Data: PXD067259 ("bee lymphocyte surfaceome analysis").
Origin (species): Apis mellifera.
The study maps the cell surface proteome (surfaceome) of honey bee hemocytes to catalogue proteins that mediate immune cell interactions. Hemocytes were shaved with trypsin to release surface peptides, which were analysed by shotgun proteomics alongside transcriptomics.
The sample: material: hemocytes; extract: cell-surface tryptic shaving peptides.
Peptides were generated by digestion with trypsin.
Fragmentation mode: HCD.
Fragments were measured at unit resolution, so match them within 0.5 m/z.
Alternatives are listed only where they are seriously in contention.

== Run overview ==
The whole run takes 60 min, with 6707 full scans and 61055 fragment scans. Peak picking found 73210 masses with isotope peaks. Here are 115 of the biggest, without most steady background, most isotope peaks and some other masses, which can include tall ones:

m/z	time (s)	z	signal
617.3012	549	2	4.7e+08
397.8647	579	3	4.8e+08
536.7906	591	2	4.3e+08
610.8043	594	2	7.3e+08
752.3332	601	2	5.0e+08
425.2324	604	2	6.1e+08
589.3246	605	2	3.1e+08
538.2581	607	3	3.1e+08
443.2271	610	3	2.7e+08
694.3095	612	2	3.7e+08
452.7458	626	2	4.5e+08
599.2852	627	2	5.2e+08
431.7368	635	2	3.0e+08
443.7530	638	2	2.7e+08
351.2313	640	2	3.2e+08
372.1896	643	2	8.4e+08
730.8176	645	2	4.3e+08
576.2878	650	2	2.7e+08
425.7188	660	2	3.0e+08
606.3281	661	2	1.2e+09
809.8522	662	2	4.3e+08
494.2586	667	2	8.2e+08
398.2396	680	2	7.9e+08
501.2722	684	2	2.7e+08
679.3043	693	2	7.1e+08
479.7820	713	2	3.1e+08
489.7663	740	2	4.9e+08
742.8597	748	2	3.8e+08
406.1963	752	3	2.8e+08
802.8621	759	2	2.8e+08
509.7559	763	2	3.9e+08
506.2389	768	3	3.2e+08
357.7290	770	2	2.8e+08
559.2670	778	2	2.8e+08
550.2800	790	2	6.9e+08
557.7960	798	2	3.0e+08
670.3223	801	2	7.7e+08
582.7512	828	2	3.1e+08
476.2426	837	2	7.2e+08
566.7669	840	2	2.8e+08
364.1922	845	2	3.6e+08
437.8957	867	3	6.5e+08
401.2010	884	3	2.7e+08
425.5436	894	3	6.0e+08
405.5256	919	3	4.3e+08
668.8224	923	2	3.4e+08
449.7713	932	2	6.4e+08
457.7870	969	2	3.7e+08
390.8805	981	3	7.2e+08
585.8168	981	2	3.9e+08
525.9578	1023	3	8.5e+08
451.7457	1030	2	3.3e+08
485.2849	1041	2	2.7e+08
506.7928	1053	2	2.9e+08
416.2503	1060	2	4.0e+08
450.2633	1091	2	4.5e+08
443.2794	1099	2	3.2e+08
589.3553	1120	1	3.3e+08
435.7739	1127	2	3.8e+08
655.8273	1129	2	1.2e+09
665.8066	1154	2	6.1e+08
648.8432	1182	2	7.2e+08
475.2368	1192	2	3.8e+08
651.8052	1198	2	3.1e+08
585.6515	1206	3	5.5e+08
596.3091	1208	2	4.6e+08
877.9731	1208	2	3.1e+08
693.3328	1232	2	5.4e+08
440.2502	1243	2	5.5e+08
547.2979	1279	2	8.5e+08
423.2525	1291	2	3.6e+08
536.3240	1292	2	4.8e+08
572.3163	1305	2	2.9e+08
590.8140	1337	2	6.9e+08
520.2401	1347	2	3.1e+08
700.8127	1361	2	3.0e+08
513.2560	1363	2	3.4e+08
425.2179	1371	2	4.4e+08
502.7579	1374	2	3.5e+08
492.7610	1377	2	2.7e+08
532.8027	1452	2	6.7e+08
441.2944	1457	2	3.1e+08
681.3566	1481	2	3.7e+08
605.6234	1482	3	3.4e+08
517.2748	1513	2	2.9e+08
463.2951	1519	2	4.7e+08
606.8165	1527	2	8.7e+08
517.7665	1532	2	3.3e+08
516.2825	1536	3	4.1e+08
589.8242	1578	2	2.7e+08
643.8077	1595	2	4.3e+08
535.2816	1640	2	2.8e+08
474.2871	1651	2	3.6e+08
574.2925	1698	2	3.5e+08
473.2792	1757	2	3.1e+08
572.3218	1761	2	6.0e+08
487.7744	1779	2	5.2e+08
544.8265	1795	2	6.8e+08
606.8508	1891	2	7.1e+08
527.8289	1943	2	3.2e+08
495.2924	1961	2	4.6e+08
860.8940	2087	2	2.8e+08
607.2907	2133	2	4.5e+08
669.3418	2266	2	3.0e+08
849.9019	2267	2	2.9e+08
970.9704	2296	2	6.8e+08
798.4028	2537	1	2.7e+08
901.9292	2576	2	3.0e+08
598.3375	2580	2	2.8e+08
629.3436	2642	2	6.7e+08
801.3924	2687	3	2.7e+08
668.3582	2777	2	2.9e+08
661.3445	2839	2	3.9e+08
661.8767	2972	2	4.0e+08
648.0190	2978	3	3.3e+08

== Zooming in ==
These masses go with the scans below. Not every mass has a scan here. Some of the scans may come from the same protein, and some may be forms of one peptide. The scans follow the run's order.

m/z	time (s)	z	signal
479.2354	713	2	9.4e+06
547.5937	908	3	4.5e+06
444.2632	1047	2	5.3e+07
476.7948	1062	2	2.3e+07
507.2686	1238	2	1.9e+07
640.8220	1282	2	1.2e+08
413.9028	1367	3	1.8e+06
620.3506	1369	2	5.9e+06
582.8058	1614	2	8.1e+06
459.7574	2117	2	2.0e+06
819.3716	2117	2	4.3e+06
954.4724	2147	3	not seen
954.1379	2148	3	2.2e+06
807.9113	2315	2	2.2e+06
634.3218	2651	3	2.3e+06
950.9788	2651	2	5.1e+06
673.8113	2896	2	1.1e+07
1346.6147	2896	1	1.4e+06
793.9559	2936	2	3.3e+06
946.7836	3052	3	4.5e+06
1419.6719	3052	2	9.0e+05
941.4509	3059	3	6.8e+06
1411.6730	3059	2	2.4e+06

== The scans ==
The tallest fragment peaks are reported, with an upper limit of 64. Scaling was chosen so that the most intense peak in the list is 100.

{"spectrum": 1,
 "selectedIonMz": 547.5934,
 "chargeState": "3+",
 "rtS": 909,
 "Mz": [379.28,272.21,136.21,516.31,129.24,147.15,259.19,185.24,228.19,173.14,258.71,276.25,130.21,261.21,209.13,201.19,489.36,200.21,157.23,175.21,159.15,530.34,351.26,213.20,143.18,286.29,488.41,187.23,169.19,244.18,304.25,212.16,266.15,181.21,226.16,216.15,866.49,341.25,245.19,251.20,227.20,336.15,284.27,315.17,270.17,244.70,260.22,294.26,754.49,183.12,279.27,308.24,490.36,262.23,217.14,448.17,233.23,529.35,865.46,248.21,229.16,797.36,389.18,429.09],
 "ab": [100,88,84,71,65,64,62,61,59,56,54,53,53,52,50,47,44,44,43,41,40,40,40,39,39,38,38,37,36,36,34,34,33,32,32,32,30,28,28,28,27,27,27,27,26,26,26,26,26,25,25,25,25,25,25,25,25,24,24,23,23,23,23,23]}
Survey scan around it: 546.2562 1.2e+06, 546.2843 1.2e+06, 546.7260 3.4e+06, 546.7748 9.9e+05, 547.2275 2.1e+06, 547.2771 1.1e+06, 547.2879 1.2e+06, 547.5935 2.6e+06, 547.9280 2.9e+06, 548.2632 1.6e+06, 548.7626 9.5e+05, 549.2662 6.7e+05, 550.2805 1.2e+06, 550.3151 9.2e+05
Best match: HAGIHLTDEGSDNFK, probable
Fragment annotation:
147.15 → y1
181.21 → a2
209.13 → b2
248.21 → b3-18
258.71 → b5^2
266.15 → b3
294.26 → y2
315.17 → b6^2
379.28 → b4
516.31 → b5 or b10^2

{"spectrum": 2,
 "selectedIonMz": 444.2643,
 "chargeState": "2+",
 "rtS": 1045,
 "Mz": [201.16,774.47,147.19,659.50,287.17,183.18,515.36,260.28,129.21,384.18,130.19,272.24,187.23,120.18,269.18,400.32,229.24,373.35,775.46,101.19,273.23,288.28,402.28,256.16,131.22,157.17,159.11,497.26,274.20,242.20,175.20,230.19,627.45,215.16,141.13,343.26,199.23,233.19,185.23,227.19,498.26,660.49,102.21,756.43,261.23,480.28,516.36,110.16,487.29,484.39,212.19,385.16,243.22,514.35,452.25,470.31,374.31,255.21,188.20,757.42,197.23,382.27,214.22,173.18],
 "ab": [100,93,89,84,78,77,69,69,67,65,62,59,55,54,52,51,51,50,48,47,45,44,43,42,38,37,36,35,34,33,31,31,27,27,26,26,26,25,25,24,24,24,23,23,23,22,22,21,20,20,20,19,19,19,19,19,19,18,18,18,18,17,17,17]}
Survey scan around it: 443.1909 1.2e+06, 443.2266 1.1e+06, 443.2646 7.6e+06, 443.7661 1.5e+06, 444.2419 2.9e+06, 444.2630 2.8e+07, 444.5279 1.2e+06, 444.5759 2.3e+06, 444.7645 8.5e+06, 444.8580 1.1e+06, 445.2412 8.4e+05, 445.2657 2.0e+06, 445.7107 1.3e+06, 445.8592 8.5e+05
Best match: LDGTQLIK, probable
Fragment annotation:
129.21 → y1-18
147.19 → y1
201.16 → a2
229.24 → b2
260.28 → y2
373.35 → y3
484.39 → y4-17
487.29 → a5
497.26 → b5-18
515.36 → b5
516.36 → b5 13C
659.50 → y6
660.49 → y6 13C
774.47 → y7
775.46 → y7 13C

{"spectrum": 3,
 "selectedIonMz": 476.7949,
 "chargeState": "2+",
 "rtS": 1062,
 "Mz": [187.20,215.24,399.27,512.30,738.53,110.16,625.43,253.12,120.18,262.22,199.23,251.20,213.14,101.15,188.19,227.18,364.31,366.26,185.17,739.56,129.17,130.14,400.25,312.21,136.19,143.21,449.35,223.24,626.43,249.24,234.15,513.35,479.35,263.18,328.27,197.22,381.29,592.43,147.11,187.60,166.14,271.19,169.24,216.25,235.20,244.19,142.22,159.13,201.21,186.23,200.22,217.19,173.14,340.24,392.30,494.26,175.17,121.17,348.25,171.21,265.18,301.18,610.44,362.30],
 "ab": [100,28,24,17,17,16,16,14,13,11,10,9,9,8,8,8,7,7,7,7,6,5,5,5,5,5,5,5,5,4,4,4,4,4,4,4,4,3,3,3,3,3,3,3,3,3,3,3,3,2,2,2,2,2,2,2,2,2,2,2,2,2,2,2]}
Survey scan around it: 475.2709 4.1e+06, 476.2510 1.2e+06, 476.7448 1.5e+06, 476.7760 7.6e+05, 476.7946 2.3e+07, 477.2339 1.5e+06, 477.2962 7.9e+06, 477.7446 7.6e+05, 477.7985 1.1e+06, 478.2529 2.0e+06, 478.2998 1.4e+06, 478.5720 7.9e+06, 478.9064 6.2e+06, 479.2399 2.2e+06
Best match: TLIILHDK, secure
Fragment annotation:
110.16 → imm. H
129.17 → y1-18
147.11 → y1
187.20 → a2
197.22 → b2-18
215.24 → b2
244.19 → y2-18
262.22 → y2
328.27 → b3
381.29 → y3-18
399.27 → y3
400.25 → y3 13C
512.30 → y4
513.35 → y4 13C
625.43 → y5
626.43 → y5 13C
738.53 → y6
739.56 → y6 13C

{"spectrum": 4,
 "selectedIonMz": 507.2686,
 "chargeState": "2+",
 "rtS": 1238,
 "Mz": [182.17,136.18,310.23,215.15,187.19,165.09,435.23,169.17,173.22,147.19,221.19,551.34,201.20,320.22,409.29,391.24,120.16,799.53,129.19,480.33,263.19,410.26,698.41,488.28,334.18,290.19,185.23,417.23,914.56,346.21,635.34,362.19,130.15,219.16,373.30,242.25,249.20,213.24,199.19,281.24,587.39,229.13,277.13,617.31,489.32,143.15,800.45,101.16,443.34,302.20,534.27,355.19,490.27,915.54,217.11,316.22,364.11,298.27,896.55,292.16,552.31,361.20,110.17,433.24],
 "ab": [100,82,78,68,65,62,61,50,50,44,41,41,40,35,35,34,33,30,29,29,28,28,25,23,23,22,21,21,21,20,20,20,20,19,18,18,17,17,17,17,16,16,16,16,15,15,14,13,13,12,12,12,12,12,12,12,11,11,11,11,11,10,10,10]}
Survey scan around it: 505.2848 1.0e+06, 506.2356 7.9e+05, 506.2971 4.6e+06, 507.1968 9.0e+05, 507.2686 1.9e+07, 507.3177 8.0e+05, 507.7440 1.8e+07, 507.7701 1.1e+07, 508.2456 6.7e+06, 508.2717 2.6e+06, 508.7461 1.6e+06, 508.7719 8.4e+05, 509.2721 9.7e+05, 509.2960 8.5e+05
Best match: VDTFAAVYK, secure
Fragment annotation:
120.16 → imm. F
129.19 → y1-18
136.18 → imm. Y
147.19 → y1
187.19 → a2
215.15 → b2
292.16 → y2-18
298.27 → b3-18
310.23 → y2
316.22 → b3
391.24 → y3-18
409.29 → y3
480.33 → y4
534.27 → b5
551.34 → y5
552.31 → y5 13C
587.39 → b6-18
698.41 → y6
799.53 → y7
800.45 → y7 13C
914.56 → y8
915.54 → y8 13C

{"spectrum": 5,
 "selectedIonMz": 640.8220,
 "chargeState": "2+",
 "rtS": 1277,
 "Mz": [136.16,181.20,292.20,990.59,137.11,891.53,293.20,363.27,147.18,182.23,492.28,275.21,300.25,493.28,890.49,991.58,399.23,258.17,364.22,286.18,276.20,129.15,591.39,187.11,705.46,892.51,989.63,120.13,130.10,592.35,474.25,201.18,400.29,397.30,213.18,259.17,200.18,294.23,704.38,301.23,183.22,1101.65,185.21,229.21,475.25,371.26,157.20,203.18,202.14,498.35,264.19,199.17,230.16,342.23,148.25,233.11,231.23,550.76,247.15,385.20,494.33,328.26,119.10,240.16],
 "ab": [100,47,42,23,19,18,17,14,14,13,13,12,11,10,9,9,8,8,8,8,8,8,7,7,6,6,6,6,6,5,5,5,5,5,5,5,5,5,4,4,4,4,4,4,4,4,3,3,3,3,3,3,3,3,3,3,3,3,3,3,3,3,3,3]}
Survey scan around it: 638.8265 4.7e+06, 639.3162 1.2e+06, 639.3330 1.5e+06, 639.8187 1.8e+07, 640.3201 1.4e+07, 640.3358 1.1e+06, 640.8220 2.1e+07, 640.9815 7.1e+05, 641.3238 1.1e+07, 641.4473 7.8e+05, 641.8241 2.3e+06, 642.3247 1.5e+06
Best match: YQVGELVESEK, secure
Fragment annotation:
129.15 → y1-18
147.18 → y1
258.17 → y2-18
264.19 → a2
275.21 → b2-17
276.20 → y2
292.20 → b2
363.27 → y3 or a3
474.25 → y4-18
492.28 → y4
591.39 → y5
704.38 → y6
890.49 → y8
989.63 → y9

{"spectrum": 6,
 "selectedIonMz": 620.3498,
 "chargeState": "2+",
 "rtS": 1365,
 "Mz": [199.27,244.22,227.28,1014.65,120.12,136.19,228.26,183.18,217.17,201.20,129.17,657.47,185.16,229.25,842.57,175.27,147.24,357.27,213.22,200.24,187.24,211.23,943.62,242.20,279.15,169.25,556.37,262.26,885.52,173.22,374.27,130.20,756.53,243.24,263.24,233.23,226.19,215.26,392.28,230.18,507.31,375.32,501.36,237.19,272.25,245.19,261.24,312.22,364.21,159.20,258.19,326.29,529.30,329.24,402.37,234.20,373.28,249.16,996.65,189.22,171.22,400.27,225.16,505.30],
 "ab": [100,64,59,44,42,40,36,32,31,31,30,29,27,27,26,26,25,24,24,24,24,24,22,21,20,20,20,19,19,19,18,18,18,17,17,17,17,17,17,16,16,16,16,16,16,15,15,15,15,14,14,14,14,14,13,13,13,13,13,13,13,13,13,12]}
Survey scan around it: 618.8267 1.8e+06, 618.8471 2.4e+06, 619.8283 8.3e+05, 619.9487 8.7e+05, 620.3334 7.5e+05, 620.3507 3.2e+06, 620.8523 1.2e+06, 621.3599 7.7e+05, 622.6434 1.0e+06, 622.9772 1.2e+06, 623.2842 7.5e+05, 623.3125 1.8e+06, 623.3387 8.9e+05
Best match: ILQEAEAQLPK, secure
Fragment annotation:
129.17 → y1-18
147.24 → y1
199.27 → a2
226.19 → y2-18
227.28 → b2
244.22 → y2
357.27 → y3
507.31 → y9^2
556.37 → y5
756.53 → y7
885.52 → y8
996.65 → b9

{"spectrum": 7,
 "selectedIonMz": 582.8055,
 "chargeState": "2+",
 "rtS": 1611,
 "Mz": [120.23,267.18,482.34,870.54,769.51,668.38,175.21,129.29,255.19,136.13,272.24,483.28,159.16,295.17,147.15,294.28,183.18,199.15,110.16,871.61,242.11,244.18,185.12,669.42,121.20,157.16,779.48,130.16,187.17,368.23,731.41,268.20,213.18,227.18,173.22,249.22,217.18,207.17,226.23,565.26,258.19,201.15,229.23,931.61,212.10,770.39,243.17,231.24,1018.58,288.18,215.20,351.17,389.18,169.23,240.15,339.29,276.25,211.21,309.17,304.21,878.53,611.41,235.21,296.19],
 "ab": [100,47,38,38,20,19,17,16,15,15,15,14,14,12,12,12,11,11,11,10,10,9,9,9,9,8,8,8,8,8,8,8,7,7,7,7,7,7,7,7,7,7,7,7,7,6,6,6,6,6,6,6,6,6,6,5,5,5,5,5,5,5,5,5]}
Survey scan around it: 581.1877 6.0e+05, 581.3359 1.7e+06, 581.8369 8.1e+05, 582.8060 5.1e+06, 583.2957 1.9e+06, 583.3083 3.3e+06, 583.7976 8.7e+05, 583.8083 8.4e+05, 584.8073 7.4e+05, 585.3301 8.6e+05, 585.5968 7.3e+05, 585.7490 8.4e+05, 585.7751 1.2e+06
Best match: FFTTGEPIPR, secure
Fragment annotation:
157.16 → y1-18
175.21 → y1
255.19 → y2-17
267.18 → a2
272.24 → y2
295.17 → b2
482.34 → y4
483.28 → y4 13C
611.41 → y5
668.38 → y6
669.42 → y6 13C
769.51 → y7
770.39 → y7 13C
870.54 → y8
871.61 → y8 13C

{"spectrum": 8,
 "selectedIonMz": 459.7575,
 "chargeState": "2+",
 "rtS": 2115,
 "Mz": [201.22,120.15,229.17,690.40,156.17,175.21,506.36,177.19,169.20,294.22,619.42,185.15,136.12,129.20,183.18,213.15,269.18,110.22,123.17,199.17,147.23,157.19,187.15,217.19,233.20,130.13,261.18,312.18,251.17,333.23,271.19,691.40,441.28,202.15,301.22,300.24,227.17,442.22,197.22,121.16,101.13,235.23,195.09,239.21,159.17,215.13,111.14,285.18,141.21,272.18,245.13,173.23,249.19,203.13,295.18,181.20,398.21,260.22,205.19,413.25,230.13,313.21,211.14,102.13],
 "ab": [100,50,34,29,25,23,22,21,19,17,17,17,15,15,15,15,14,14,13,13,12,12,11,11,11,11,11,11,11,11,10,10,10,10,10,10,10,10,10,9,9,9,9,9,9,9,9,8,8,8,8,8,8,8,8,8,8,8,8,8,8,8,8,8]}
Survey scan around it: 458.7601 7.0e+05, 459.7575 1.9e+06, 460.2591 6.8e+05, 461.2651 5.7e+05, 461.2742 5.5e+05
Best match: DLALSMLR, uncertain
Fragment annotation:
175.21 → y1
201.22 → a2
211.14 → b2-18
229.17 → b2
271.19 → y2-17
300.24 → b3
413.25 → b4
506.36 → y4
619.42 → y5
690.40 → y6
691.40 → y6 13C

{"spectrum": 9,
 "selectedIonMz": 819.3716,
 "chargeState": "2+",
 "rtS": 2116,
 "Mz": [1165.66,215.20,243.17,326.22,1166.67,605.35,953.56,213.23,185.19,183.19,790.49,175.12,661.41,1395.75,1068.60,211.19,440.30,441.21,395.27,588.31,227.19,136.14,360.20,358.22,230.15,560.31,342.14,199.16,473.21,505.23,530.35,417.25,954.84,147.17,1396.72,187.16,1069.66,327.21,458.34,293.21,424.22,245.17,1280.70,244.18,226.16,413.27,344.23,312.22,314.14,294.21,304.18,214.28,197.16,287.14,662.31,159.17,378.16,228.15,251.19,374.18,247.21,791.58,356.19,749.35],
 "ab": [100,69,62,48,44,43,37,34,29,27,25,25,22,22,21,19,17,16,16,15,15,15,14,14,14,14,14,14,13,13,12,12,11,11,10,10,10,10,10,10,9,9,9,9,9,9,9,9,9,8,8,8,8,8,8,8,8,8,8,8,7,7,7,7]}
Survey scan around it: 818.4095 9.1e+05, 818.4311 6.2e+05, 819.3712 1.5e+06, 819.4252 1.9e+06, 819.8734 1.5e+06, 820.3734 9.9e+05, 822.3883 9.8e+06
Best match: IEDDPDYEMLIER, secure
Fragment annotation:
136.14 → imm. Y
175.12 → y1
215.20 → a2
226.16 → b2-17
243.17 → b2
287.14 → y2-17
304.18 → y2
358.22 → b3
417.25 → y3
473.21 → b4
530.35 → y4
661.41 → y5
662.31 → y5 13C
790.49 → y6
791.58 → y6 13C
953.56 → y7
1068.60 → y8
1069.66 → y8 13C
1165.66 → y9
1166.67 → y9 13C
1280.70 → y10
1395.75 → y11
1396.72 → y11 13C

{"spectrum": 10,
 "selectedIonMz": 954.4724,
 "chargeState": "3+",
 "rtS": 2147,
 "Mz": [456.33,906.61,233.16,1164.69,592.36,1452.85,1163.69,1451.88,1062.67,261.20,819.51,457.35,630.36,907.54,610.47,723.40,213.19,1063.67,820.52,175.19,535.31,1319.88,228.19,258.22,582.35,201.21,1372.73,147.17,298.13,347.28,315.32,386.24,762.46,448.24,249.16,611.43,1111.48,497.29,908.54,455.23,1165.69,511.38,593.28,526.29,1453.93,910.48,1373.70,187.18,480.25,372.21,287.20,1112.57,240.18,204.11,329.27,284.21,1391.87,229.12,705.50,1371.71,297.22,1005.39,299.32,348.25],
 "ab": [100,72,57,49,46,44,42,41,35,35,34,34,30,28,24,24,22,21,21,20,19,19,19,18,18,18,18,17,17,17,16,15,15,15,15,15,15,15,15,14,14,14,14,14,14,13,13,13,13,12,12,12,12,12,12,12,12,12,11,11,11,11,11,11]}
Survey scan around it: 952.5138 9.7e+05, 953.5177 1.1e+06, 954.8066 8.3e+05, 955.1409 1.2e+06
Best match: LFSGGGGGGGHGGGGAGMVAGVTGVSGGIGSTSIK as its M+1 isotope, secure
Fragment annotation:
147.17 → y1
233.16 → a2
261.20 → b2
329.27 → y3-18
347.28 → y3
448.24 → y4
535.31 → y5
582.35 → y13^2
592.36 → y6
593.28 → y6 13C
705.50 → y7
762.46 → y8
819.51 → y9
820.52 → y9 13C
906.61 → y10
907.54 → y10 13C
1062.67 → y12
1063.67 → y12 13C
1163.69 → y13
1319.88 → y15
1371.71 → b18
1372.73 → y16-18
1373.70 → y16-18 13C

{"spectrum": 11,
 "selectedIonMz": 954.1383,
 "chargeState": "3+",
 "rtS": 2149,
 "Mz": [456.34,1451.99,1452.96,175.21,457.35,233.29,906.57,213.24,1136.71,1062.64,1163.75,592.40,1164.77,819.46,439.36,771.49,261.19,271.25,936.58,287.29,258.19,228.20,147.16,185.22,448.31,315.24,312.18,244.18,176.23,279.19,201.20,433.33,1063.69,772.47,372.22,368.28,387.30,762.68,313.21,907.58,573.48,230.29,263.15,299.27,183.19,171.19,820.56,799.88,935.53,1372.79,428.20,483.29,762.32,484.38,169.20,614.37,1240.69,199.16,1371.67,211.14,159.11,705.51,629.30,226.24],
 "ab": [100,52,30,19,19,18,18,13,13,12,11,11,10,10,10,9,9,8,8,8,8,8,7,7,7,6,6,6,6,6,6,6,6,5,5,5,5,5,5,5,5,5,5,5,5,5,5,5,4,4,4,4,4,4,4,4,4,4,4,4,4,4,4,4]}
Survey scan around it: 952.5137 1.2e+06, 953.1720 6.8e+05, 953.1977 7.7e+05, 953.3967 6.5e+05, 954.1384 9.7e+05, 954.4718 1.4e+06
Best match: LFSGGGGGGGHGGGGAGMVAGVTGVSGGIGSTSIK, probable
Fragment annotation:
147.16 → y1
233.29 → a2
261.19 → b2
387.30 → b4-18
448.31 → y4
592.40 → y6
705.51 → y7
771.49 → b20^2
799.88 → b21^2
819.46 → y9
820.56 → y9 13C
906.57 → y10
907.58 → y10 13C
1062.64 → y12
1063.69 → y12 13C
1163.75 → y13 or b30^2
1240.69 → b17
1371.67 → b18
1372.79 → y16-18

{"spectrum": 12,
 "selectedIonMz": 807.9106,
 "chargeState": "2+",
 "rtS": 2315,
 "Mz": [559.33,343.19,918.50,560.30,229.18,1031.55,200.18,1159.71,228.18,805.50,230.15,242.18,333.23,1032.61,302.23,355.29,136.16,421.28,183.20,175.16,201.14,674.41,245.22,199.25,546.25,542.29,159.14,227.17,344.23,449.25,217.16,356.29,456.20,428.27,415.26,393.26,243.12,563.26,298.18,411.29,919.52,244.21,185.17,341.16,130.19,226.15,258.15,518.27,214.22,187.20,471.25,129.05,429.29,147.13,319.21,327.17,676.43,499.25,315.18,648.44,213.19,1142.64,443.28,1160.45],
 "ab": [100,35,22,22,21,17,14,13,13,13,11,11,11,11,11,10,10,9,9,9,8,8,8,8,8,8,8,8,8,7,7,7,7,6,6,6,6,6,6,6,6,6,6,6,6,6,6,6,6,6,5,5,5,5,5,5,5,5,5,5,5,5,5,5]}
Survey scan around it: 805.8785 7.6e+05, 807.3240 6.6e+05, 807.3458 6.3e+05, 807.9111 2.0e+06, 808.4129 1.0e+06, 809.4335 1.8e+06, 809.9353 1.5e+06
Best match: IDNIQLIMDPETGR, secure
Fragment annotation:
175.16 → y1
214.22 → y2-18
229.18 → b2
333.23 → y3
343.19 → b3
428.27 → a4
456.20 → b4
542.29 → y5-17
559.33 → y5
560.30 → y5 13C
674.41 → y6
805.50 → y7
918.50 → y8
919.52 → y8 13C
1031.55 → y9
1032.61 → y9 13C
1142.64 → y10-17
1159.71 → y10

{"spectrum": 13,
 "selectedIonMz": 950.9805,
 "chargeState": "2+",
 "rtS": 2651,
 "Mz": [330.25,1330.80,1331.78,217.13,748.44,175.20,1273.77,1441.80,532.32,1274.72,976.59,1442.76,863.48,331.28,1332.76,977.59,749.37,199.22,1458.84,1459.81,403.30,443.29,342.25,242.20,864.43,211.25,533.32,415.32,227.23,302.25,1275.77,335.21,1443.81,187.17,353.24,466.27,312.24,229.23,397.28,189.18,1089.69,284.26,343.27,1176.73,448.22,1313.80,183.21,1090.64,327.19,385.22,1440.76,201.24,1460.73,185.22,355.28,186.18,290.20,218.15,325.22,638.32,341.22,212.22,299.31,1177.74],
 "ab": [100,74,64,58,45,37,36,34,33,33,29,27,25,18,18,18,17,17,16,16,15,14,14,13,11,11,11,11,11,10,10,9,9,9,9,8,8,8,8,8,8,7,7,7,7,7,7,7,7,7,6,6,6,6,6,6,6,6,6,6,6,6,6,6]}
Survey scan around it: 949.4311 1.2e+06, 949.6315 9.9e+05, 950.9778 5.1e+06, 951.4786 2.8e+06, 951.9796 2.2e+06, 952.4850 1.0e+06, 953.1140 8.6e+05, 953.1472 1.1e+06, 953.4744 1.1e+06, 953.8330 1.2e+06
Best match: TDLIQGPSLLDTDELDR, secure
Fragment annotation:
175.20 → y1
189.18 → a2
199.22 → b2-18
217.13 → b2
290.20 → y2
302.25 → a3
312.24 → b3-18
330.25 → b3
385.22 → y3-18
403.30 → y3
415.32 → a4
443.29 → b4
532.32 → y4
533.32 → y4 13C
748.44 → y6
749.37 → y6 13C
863.48 → y7
864.43 → y7 13C
976.59 → y8
977.59 → y8 13C
1089.69 → y9
1176.73 → y10
1177.74 → y10 13C
1273.77 → y11
1274.72 → y11 13C
1313.80 → y12-17
1330.80 → y12
1331.78 → y12 13C
1440.76 → y13-18
1441.80 → y13-17
1442.76 → y13-17 13C
1458.84 → y13
1459.81 → y13 13C

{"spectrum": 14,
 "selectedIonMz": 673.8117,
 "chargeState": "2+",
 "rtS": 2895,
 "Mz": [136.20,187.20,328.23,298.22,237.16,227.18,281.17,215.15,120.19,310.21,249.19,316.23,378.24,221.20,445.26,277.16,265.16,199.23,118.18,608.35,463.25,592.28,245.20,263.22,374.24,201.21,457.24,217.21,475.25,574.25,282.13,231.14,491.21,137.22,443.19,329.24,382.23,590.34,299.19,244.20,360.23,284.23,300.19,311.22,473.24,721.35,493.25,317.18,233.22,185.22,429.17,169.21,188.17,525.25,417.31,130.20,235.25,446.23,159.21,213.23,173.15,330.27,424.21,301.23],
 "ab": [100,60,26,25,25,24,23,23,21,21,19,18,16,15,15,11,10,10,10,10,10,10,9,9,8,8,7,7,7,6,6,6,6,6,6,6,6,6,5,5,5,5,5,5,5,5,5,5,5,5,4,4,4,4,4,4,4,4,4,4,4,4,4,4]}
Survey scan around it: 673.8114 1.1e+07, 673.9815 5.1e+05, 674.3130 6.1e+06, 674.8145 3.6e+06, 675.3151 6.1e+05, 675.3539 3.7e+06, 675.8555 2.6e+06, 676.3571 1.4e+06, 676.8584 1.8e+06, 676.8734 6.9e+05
Best match: DVTFEFPETYV, secure
Fragment annotation:
118.18 → y1
120.19 → imm. F
136.20 → imm. Y
187.20 → a2
215.15 → b2
263.22 → y2-18
281.17 → y2
298.22 → b3-18
316.23 → b3
382.23 → y3
445.26 → b4-18
446.23 → b4-18 13C
463.25 → b4
493.25 → y4-18
574.25 → b5-18
590.34 → y5-18
592.28 → b5
608.35 → y5
721.35 → b6-18

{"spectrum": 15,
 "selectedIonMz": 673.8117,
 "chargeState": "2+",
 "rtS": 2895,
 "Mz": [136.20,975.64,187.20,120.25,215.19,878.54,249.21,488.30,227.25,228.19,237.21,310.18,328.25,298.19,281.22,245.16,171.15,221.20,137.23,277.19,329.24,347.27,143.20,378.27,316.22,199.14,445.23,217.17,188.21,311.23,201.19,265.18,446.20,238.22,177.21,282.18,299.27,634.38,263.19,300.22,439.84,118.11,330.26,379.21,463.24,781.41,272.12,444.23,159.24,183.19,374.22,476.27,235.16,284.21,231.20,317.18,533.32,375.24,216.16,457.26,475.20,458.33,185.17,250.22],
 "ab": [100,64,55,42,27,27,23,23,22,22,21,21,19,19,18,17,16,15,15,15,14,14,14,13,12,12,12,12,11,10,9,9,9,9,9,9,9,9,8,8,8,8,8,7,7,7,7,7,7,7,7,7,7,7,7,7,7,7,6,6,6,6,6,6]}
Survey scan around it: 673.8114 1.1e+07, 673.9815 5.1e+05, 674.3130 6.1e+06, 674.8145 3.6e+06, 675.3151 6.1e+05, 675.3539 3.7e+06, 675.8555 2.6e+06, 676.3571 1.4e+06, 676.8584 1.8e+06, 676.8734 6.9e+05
The same precursor as scan 14 and at about the same time. Shared peaks include scan 14's b2, b3, b4, y1 and y2.
Best match: DVTFEFPETYV, secure
Fragment annotation:
118.11 → y1
120.25 → imm. F
136.20 → imm. Y
187.20 → a2
215.19 → b2
263.19 → y2-18
281.22 → y2
298.19 → b3-18
316.22 → b3
445.23 → b4-18
463.24 → b4

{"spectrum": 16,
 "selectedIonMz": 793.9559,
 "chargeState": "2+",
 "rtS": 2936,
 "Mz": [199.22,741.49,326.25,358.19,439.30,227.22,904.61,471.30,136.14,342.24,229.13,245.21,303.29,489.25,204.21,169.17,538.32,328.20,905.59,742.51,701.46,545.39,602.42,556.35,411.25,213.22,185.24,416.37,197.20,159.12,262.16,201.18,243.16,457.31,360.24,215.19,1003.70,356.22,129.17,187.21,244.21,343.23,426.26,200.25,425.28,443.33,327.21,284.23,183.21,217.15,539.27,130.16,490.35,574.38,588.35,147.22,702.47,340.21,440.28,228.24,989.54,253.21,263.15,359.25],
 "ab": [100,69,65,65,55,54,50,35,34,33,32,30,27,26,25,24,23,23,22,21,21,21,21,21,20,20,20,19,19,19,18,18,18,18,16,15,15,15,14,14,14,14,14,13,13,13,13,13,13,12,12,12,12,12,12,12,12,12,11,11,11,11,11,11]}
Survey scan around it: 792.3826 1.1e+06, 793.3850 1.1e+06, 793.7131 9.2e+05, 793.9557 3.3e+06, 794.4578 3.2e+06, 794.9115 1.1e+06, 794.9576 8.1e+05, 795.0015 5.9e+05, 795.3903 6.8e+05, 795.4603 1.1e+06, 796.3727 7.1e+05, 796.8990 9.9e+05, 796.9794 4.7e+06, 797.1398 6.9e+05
Best match: LLEDLVYPVEIVGK, secure
Fragment annotation:
129.17 → y1-18
136.14 → imm. Y
147.22 → y1
199.22 → a2
204.21 → y2
227.22 → b2
303.29 → y3
328.20 → a3
356.22 → b3
416.37 → y4
443.33 → a4
471.30 → b4
545.39 → y5
556.35 → a5
741.49 → y7
742.51 → y7 13C
904.61 → y8
905.59 → y8 13C
1003.70 → y9

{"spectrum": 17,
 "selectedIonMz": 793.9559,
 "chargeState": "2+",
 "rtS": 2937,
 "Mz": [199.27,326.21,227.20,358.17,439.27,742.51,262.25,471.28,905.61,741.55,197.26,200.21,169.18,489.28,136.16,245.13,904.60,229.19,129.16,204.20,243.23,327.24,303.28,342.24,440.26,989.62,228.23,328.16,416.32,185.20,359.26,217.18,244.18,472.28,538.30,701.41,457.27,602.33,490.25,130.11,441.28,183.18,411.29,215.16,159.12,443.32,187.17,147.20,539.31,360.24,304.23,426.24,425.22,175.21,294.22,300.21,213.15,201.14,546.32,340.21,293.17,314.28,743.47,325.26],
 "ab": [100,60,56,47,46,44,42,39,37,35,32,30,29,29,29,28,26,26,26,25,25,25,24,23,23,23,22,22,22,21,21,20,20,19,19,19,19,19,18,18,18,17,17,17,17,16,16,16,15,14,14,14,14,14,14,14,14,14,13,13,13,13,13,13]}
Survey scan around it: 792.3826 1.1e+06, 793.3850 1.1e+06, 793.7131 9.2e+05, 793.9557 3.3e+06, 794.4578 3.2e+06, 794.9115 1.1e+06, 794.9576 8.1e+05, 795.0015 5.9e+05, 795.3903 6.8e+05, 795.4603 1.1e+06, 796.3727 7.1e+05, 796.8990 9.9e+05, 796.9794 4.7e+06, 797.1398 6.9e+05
The same precursor as scan 16 and at about the same time. Recurring here: scan 16's b2, b4, y1, y2, y3, y4, y7 and y8.
Best match: LLEDLVYPVEIVGK, secure
Fragment annotation:
129.16 → y1-18
136.16 → imm. Y
147.20 → y1
187.17 → y2-17
199.27 → a2
204.20 → y2
227.20 → b2
303.28 → y3
416.32 → y4
443.32 → a4
471.28 → b4
741.55 → y7
904.60 → y8

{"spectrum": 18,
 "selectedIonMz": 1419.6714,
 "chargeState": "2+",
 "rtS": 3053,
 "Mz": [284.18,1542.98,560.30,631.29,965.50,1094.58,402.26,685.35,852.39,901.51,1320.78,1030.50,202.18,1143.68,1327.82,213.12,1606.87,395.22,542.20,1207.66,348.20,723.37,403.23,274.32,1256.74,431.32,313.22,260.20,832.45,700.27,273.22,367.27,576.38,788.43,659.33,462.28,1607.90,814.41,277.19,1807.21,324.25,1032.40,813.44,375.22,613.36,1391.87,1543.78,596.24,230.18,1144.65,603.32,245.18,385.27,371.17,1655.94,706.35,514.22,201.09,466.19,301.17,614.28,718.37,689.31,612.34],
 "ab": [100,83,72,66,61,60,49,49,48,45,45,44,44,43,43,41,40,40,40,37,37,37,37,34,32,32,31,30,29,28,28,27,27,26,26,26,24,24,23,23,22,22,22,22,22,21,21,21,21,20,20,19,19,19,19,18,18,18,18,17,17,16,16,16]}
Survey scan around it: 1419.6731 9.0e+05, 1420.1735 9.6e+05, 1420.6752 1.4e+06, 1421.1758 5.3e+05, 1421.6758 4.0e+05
Best match: SGGAEPDAFEASISQALLELEM[+15.9949]NSDLK, secure
Fragment annotation:
202.18 → b3
245.18 → a4
260.20 → y2
273.22 → b4
375.22 → y3
402.26 → b5
462.28 → y4
576.38 → y5
596.24 → b7-18
614.28 → b7
685.35 → b8
706.35 → y6-17
723.37 → y6
814.41 → b9-18
832.45 → b9
852.39 → y7
965.50 → y8
1032.40 → b11
1094.58 → y9
1207.66 → y10
1320.78 → y11
1391.87 → y12
1606.87 → y14
1607.90 → y14 13C

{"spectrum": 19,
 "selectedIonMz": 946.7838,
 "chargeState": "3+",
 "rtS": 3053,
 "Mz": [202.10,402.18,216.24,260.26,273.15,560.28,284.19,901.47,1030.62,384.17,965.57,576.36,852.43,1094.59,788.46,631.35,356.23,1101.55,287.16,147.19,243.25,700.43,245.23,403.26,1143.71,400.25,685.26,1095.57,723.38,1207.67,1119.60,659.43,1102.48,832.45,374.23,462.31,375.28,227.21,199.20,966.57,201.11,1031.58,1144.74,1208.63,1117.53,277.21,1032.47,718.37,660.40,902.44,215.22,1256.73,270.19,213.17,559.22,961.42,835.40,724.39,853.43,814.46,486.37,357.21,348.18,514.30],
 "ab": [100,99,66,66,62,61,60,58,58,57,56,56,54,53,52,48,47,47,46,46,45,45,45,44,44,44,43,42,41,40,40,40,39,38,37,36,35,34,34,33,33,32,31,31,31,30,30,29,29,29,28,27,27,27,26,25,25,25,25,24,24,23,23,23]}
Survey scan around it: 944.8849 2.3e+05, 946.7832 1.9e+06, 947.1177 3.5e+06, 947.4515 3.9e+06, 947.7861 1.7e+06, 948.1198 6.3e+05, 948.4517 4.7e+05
The same neutral mass as scan 18, at another charge and at about the same time. Recurring here: scan 18's y3, y4, y5, y6, y7, y8, y9 and y10.
Best match: SGGAEPDAFEASISQALLELEM[+15.9949]NSDLK, secure
Fragment annotation:
147.19 → y1
202.10 → b3
260.26 → y2
273.15 → b4
375.28 → y3
384.17 → b5-18
402.18 → b5
462.31 → y4
576.36 → y5
685.26 → b8
723.38 → y6
814.46 → b9-18
832.45 → b9
835.40 → y7-17
852.43 → y7
853.43 → y7 13C
961.42 → b10
965.57 → y8
966.57 → y8 13C
1094.59 → y9
1095.57 → y9 13C
1101.55 → b12-18
1102.48 → b12-18 13C
1119.60 → b12
1207.67 → y10
1208.63 → y10 13C

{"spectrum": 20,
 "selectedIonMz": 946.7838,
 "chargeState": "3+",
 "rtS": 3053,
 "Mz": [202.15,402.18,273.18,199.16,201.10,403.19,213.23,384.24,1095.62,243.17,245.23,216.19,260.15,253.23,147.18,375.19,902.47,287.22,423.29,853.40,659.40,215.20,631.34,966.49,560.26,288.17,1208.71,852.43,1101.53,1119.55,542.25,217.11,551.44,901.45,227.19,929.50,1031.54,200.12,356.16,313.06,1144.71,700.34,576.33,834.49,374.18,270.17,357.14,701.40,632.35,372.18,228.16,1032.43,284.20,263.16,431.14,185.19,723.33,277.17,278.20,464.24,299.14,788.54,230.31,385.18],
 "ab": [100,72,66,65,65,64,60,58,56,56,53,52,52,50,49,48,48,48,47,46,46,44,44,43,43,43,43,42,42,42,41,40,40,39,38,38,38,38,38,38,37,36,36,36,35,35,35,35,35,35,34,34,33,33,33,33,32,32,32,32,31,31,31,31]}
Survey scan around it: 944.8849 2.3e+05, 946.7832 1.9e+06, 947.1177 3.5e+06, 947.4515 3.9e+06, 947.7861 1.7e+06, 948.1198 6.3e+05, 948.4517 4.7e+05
The same precursor as scan 19 and at about the same time. Shared peaks include scan 19's b5, b12, y1, y2, y3, y5, y6 and y7.
Best match: SGGAEPDAFEASISQALLELEM[+15.9949]NSDLK, probable
Fragment annotation:
147.18 → y1
202.15 → b3
260.15 → y2
273.18 → b4
375.19 → y3
402.18 → b5
576.33 → y5
723.33 → y6
852.43 → y7
1119.55 → b12

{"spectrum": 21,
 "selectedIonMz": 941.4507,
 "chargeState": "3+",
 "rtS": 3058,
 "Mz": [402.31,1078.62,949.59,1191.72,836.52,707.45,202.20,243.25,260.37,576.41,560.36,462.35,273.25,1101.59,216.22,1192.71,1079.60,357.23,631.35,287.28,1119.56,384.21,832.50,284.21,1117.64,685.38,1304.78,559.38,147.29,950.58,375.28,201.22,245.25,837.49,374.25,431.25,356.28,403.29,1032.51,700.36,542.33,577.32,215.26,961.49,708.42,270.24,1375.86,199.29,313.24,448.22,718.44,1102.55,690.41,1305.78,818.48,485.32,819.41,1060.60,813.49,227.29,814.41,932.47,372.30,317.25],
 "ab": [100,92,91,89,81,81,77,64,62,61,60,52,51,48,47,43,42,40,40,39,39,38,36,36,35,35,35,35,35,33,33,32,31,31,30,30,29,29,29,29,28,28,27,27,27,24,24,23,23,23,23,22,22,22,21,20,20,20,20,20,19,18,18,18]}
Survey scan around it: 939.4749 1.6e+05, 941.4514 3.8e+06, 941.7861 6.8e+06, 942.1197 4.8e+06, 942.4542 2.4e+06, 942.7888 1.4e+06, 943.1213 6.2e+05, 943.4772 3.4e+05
Relative to scan 18, this peptide measures about 16.00 Da lighter. Shared peaks include that scan's b5, b8, b9, b11, y2, y3, y4 and y5. Shifted by that mass: that scan's y6 to 707.45, y7 to 836.52, y8 to 949.59, y9 to 1078.62, y10 to 1191.72.
Best match: SGGAEPDAFEASISQALLELEMNSDLK, secure
Fragment annotation:
147.29 → y1
202.20 → b3
260.37 → y2
273.25 → b4
375.28 → y3
402.31 → b5
403.29 → b5 13C
462.35 → y4
576.41 → y5
577.32 → y5 13C
685.38 → b8
690.41 → y6-17
707.45 → y6
708.42 → y6 13C
818.48 → y7-18
832.50 → b9
836.52 → y7
837.49 → y7 13C
932.47 → y8-17
949.59 → y8
950.58 → y8 13C
961.49 → b10
1032.51 → b11
1060.60 → y9-18 or y19-18^2
1078.62 → y9
1079.60 → y9 13C
1101.59 → b12-18
1102.55 → b12-18 13C
1119.56 → b12
1191.72 → y10
1192.71 → y10 13C
1304.78 → y11
1305.78 → y11 13C
1375.86 → y12

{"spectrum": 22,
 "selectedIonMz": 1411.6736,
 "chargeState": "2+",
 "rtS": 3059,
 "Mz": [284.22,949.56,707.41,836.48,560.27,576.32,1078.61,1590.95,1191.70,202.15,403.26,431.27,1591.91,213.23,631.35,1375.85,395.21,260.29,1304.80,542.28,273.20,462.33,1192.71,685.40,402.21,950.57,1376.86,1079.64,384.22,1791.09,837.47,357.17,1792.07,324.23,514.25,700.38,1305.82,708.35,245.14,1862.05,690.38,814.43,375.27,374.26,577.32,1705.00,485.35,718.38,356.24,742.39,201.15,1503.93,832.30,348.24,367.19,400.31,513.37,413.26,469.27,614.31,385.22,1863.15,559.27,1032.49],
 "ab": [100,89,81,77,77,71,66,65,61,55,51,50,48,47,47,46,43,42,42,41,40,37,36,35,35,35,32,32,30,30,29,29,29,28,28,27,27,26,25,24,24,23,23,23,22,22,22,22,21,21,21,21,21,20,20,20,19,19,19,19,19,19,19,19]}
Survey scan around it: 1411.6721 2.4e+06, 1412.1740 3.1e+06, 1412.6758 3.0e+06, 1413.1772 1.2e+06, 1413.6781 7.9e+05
The same neutral mass as scan 21, in a different charge state and at about the same time. The peaks in common include that scan's y5, y6, y7, y8, y9, y10, y11 and y12.
Best match: SGGAEPDAFEASISQALLELEMNSDLK, secure
Fragment annotation:
202.15 → b3
245.14 → a4
260.29 → y2
273.20 → b4
374.26 → a5
375.27 → y3
384.22 → b5-18
402.21 → b5
462.33 → y4
559.27 → y5-17
576.32 → y5
577.32 → y5 13C
614.31 → b7
685.40 → b8
690.38 → y6-17
707.41 → y6
708.35 → y6 13C
814.43 → b9-18
832.30 → b9
836.48 → y7
837.47 → y7 13C
949.56 → y8
950.57 → y8 13C
1032.49 → b11
1078.61 → y9
1079.64 → y9 13C
1191.70 → y10
1192.71 → y10 13C
1304.80 → y11
1305.82 → y11 13C
1375.85 → y12
1376.86 → y12 13C
1503.93 → y13
1590.95 → y14
1591.91 → y14 13C
1791.09 → y16
1792.07 → y16 13C
1862.05 → y17
1863.15 → y17 13C

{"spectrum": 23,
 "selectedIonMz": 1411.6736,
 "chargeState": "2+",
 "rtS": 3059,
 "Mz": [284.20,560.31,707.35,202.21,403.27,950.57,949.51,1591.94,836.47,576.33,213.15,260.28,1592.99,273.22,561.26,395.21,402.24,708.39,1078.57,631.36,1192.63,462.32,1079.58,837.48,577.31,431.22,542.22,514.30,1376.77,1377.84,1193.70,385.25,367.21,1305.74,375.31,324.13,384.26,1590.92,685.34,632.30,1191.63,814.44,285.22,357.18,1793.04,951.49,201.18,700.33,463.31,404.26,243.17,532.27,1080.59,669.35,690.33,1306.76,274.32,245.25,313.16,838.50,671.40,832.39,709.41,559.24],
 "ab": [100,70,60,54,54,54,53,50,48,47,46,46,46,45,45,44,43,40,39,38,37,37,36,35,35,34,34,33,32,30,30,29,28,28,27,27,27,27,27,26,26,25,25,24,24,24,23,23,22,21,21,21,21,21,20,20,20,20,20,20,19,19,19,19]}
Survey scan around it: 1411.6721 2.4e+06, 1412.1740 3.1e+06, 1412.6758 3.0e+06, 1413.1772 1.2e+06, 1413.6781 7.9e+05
The same precursor as scan 22 and at about the same time. Recurring here: that scan's y4, y5, y6, y7, y8, y9, y10 and y14.
Best match: SGGAEPDAFEASISQALLELEMNSDLK, secure
Fragment annotation:
202.21 → b3
243.17 → y2-17
245.25 → a4
260.28 → y2
273.22 → b4
357.18 → y3-18
375.31 → y3
384.26 → b5-18
402.24 → b5
462.32 → y4
559.24 → y5-17
576.33 → y5
685.34 → b8
690.33 → y6-17
707.35 → y6
814.44 → b9-18
832.39 → b9
836.47 → y7
949.51 → y8
1078.57 → y9
1191.63 → y10
1590.92 → y14

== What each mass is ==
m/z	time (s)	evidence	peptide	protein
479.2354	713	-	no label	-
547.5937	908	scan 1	HAGIHLTDEGSDNFK	Large ribosomal subunit protein uL15m (A0A7M7R8H8)
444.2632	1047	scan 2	LDGTQLIK	40S ribosomal protein S7 (A0A7M7RB16)
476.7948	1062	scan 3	TLIILHDK	Cytochrome b5 (A0A7M7FZ75)
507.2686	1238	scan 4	VDTFAAVYK	40S ribosomal protein S7 (A0A7M7RB16)
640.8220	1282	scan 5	YQVGELVESEK	Cytochrome b5 (A0A7M7FZ75)
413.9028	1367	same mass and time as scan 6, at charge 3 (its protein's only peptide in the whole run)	ILQEAEAQLPK	Tubulin-specific chaperone A (A0A7M7LMM3) (rests on one peptide)
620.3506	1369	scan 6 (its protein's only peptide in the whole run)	ILQEAEAQLPK	Tubulin-specific chaperone A (A0A7M7LMM3) (rests on one peptide)
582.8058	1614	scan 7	FFTTGEPIPR	Large ribosomal subunit protein uL15m (A0A7M7R8H8)
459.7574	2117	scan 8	DLALSMLR (uncertain)	Large ribosomal subunit protein uL15m (A0A7M7R8H8), if the peptide is right
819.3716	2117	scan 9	IEDDPDYEMLIER	Large ribosomal subunit protein uL15m (A0A7M7R8H8)
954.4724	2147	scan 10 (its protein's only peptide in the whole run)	LFSGGGGGGGHGGGGAGMVAGVTGVSGGIGSTSIK as its M+1 isotope	Frizzled-2 isoform X1 (A0A7M7LM65) (rests on one peptide)
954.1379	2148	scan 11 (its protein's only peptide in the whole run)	LFSGGGGGGGHGGGGAGMVAGVTGVSGGIGSTSIK	Frizzled-2 isoform X1 (A0A7M7LM65) (rests on one peptide)
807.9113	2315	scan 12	IDNIQLIMDPETGR	RNA-binding protein 39 isoform X1 (A0A7M7GWC4)
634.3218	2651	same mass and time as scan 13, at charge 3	TDLIQGPSLLDTDELDR	RNA-binding protein 39 isoform X1 (A0A7M7GWC4)
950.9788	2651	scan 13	TDLIQGPSLLDTDELDR	RNA-binding protein 39 isoform X1 (A0A7M7GWC4)
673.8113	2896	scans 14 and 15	DVTFEFPETYV	40S ribosomal protein S7 (A0A7M7RB16)
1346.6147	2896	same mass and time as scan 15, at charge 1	DVTFEFPETYV	40S ribosomal protein S7 (A0A7M7RB16)
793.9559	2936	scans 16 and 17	LLEDLVYPVEIVGK	40S ribosomal protein S7 (A0A7M7RB16)
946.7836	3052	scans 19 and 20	SGGAEPDAFEASISQALLELEM[+15.9949]NSDLK	40S ribosomal protein S7 (A0A7M7RB16)
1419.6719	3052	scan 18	SGGAEPDAFEASISQALLELEM[+15.9949]NSDLK	40S ribosomal protein S7 (A0A7M7RB16)
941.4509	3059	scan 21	SGGAEPDAFEASISQALLELEMNSDLK	40S ribosomal protein S7 (A0A7M7RB16)
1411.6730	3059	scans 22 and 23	SGGAEPDAFEASISQALLELEMNSDLK	40S ribosomal protein S7 (A0A7M7RB16)

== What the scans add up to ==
- Scans 1, 7 and 9: 3 peptides of Large ribosomal subunit protein uL15m (412367, A0A7M7R8H8). These scans cover residues 132-146, 190-199 and 244-256 of its 293 residues. Scan 8 may belong here too.
- Scans 2, 4, 14, 15, 16, 17, 18, 19, 20, 21, 22 and 23: 5 peptides of 40S ribosomal protein S7 (552564, A0A7M7RB16). These scans cover residues 32-58, 149-162, 168-175, 190-198 and 204-214 of its 214 residues.
- Scans 3 and 5: 2 peptides of Cytochrome b5 (726860, A0A7M7FZ75). These scans cover residues 19-26 and 72-82 of its 130 residues.
- Scans 12 and 13: 2 peptides of RNA-binding protein 39 isoform X1 (LOC552289, A0A7M7GWC4). These scans cover residues 295-308 and 349-365 of its 530 residues.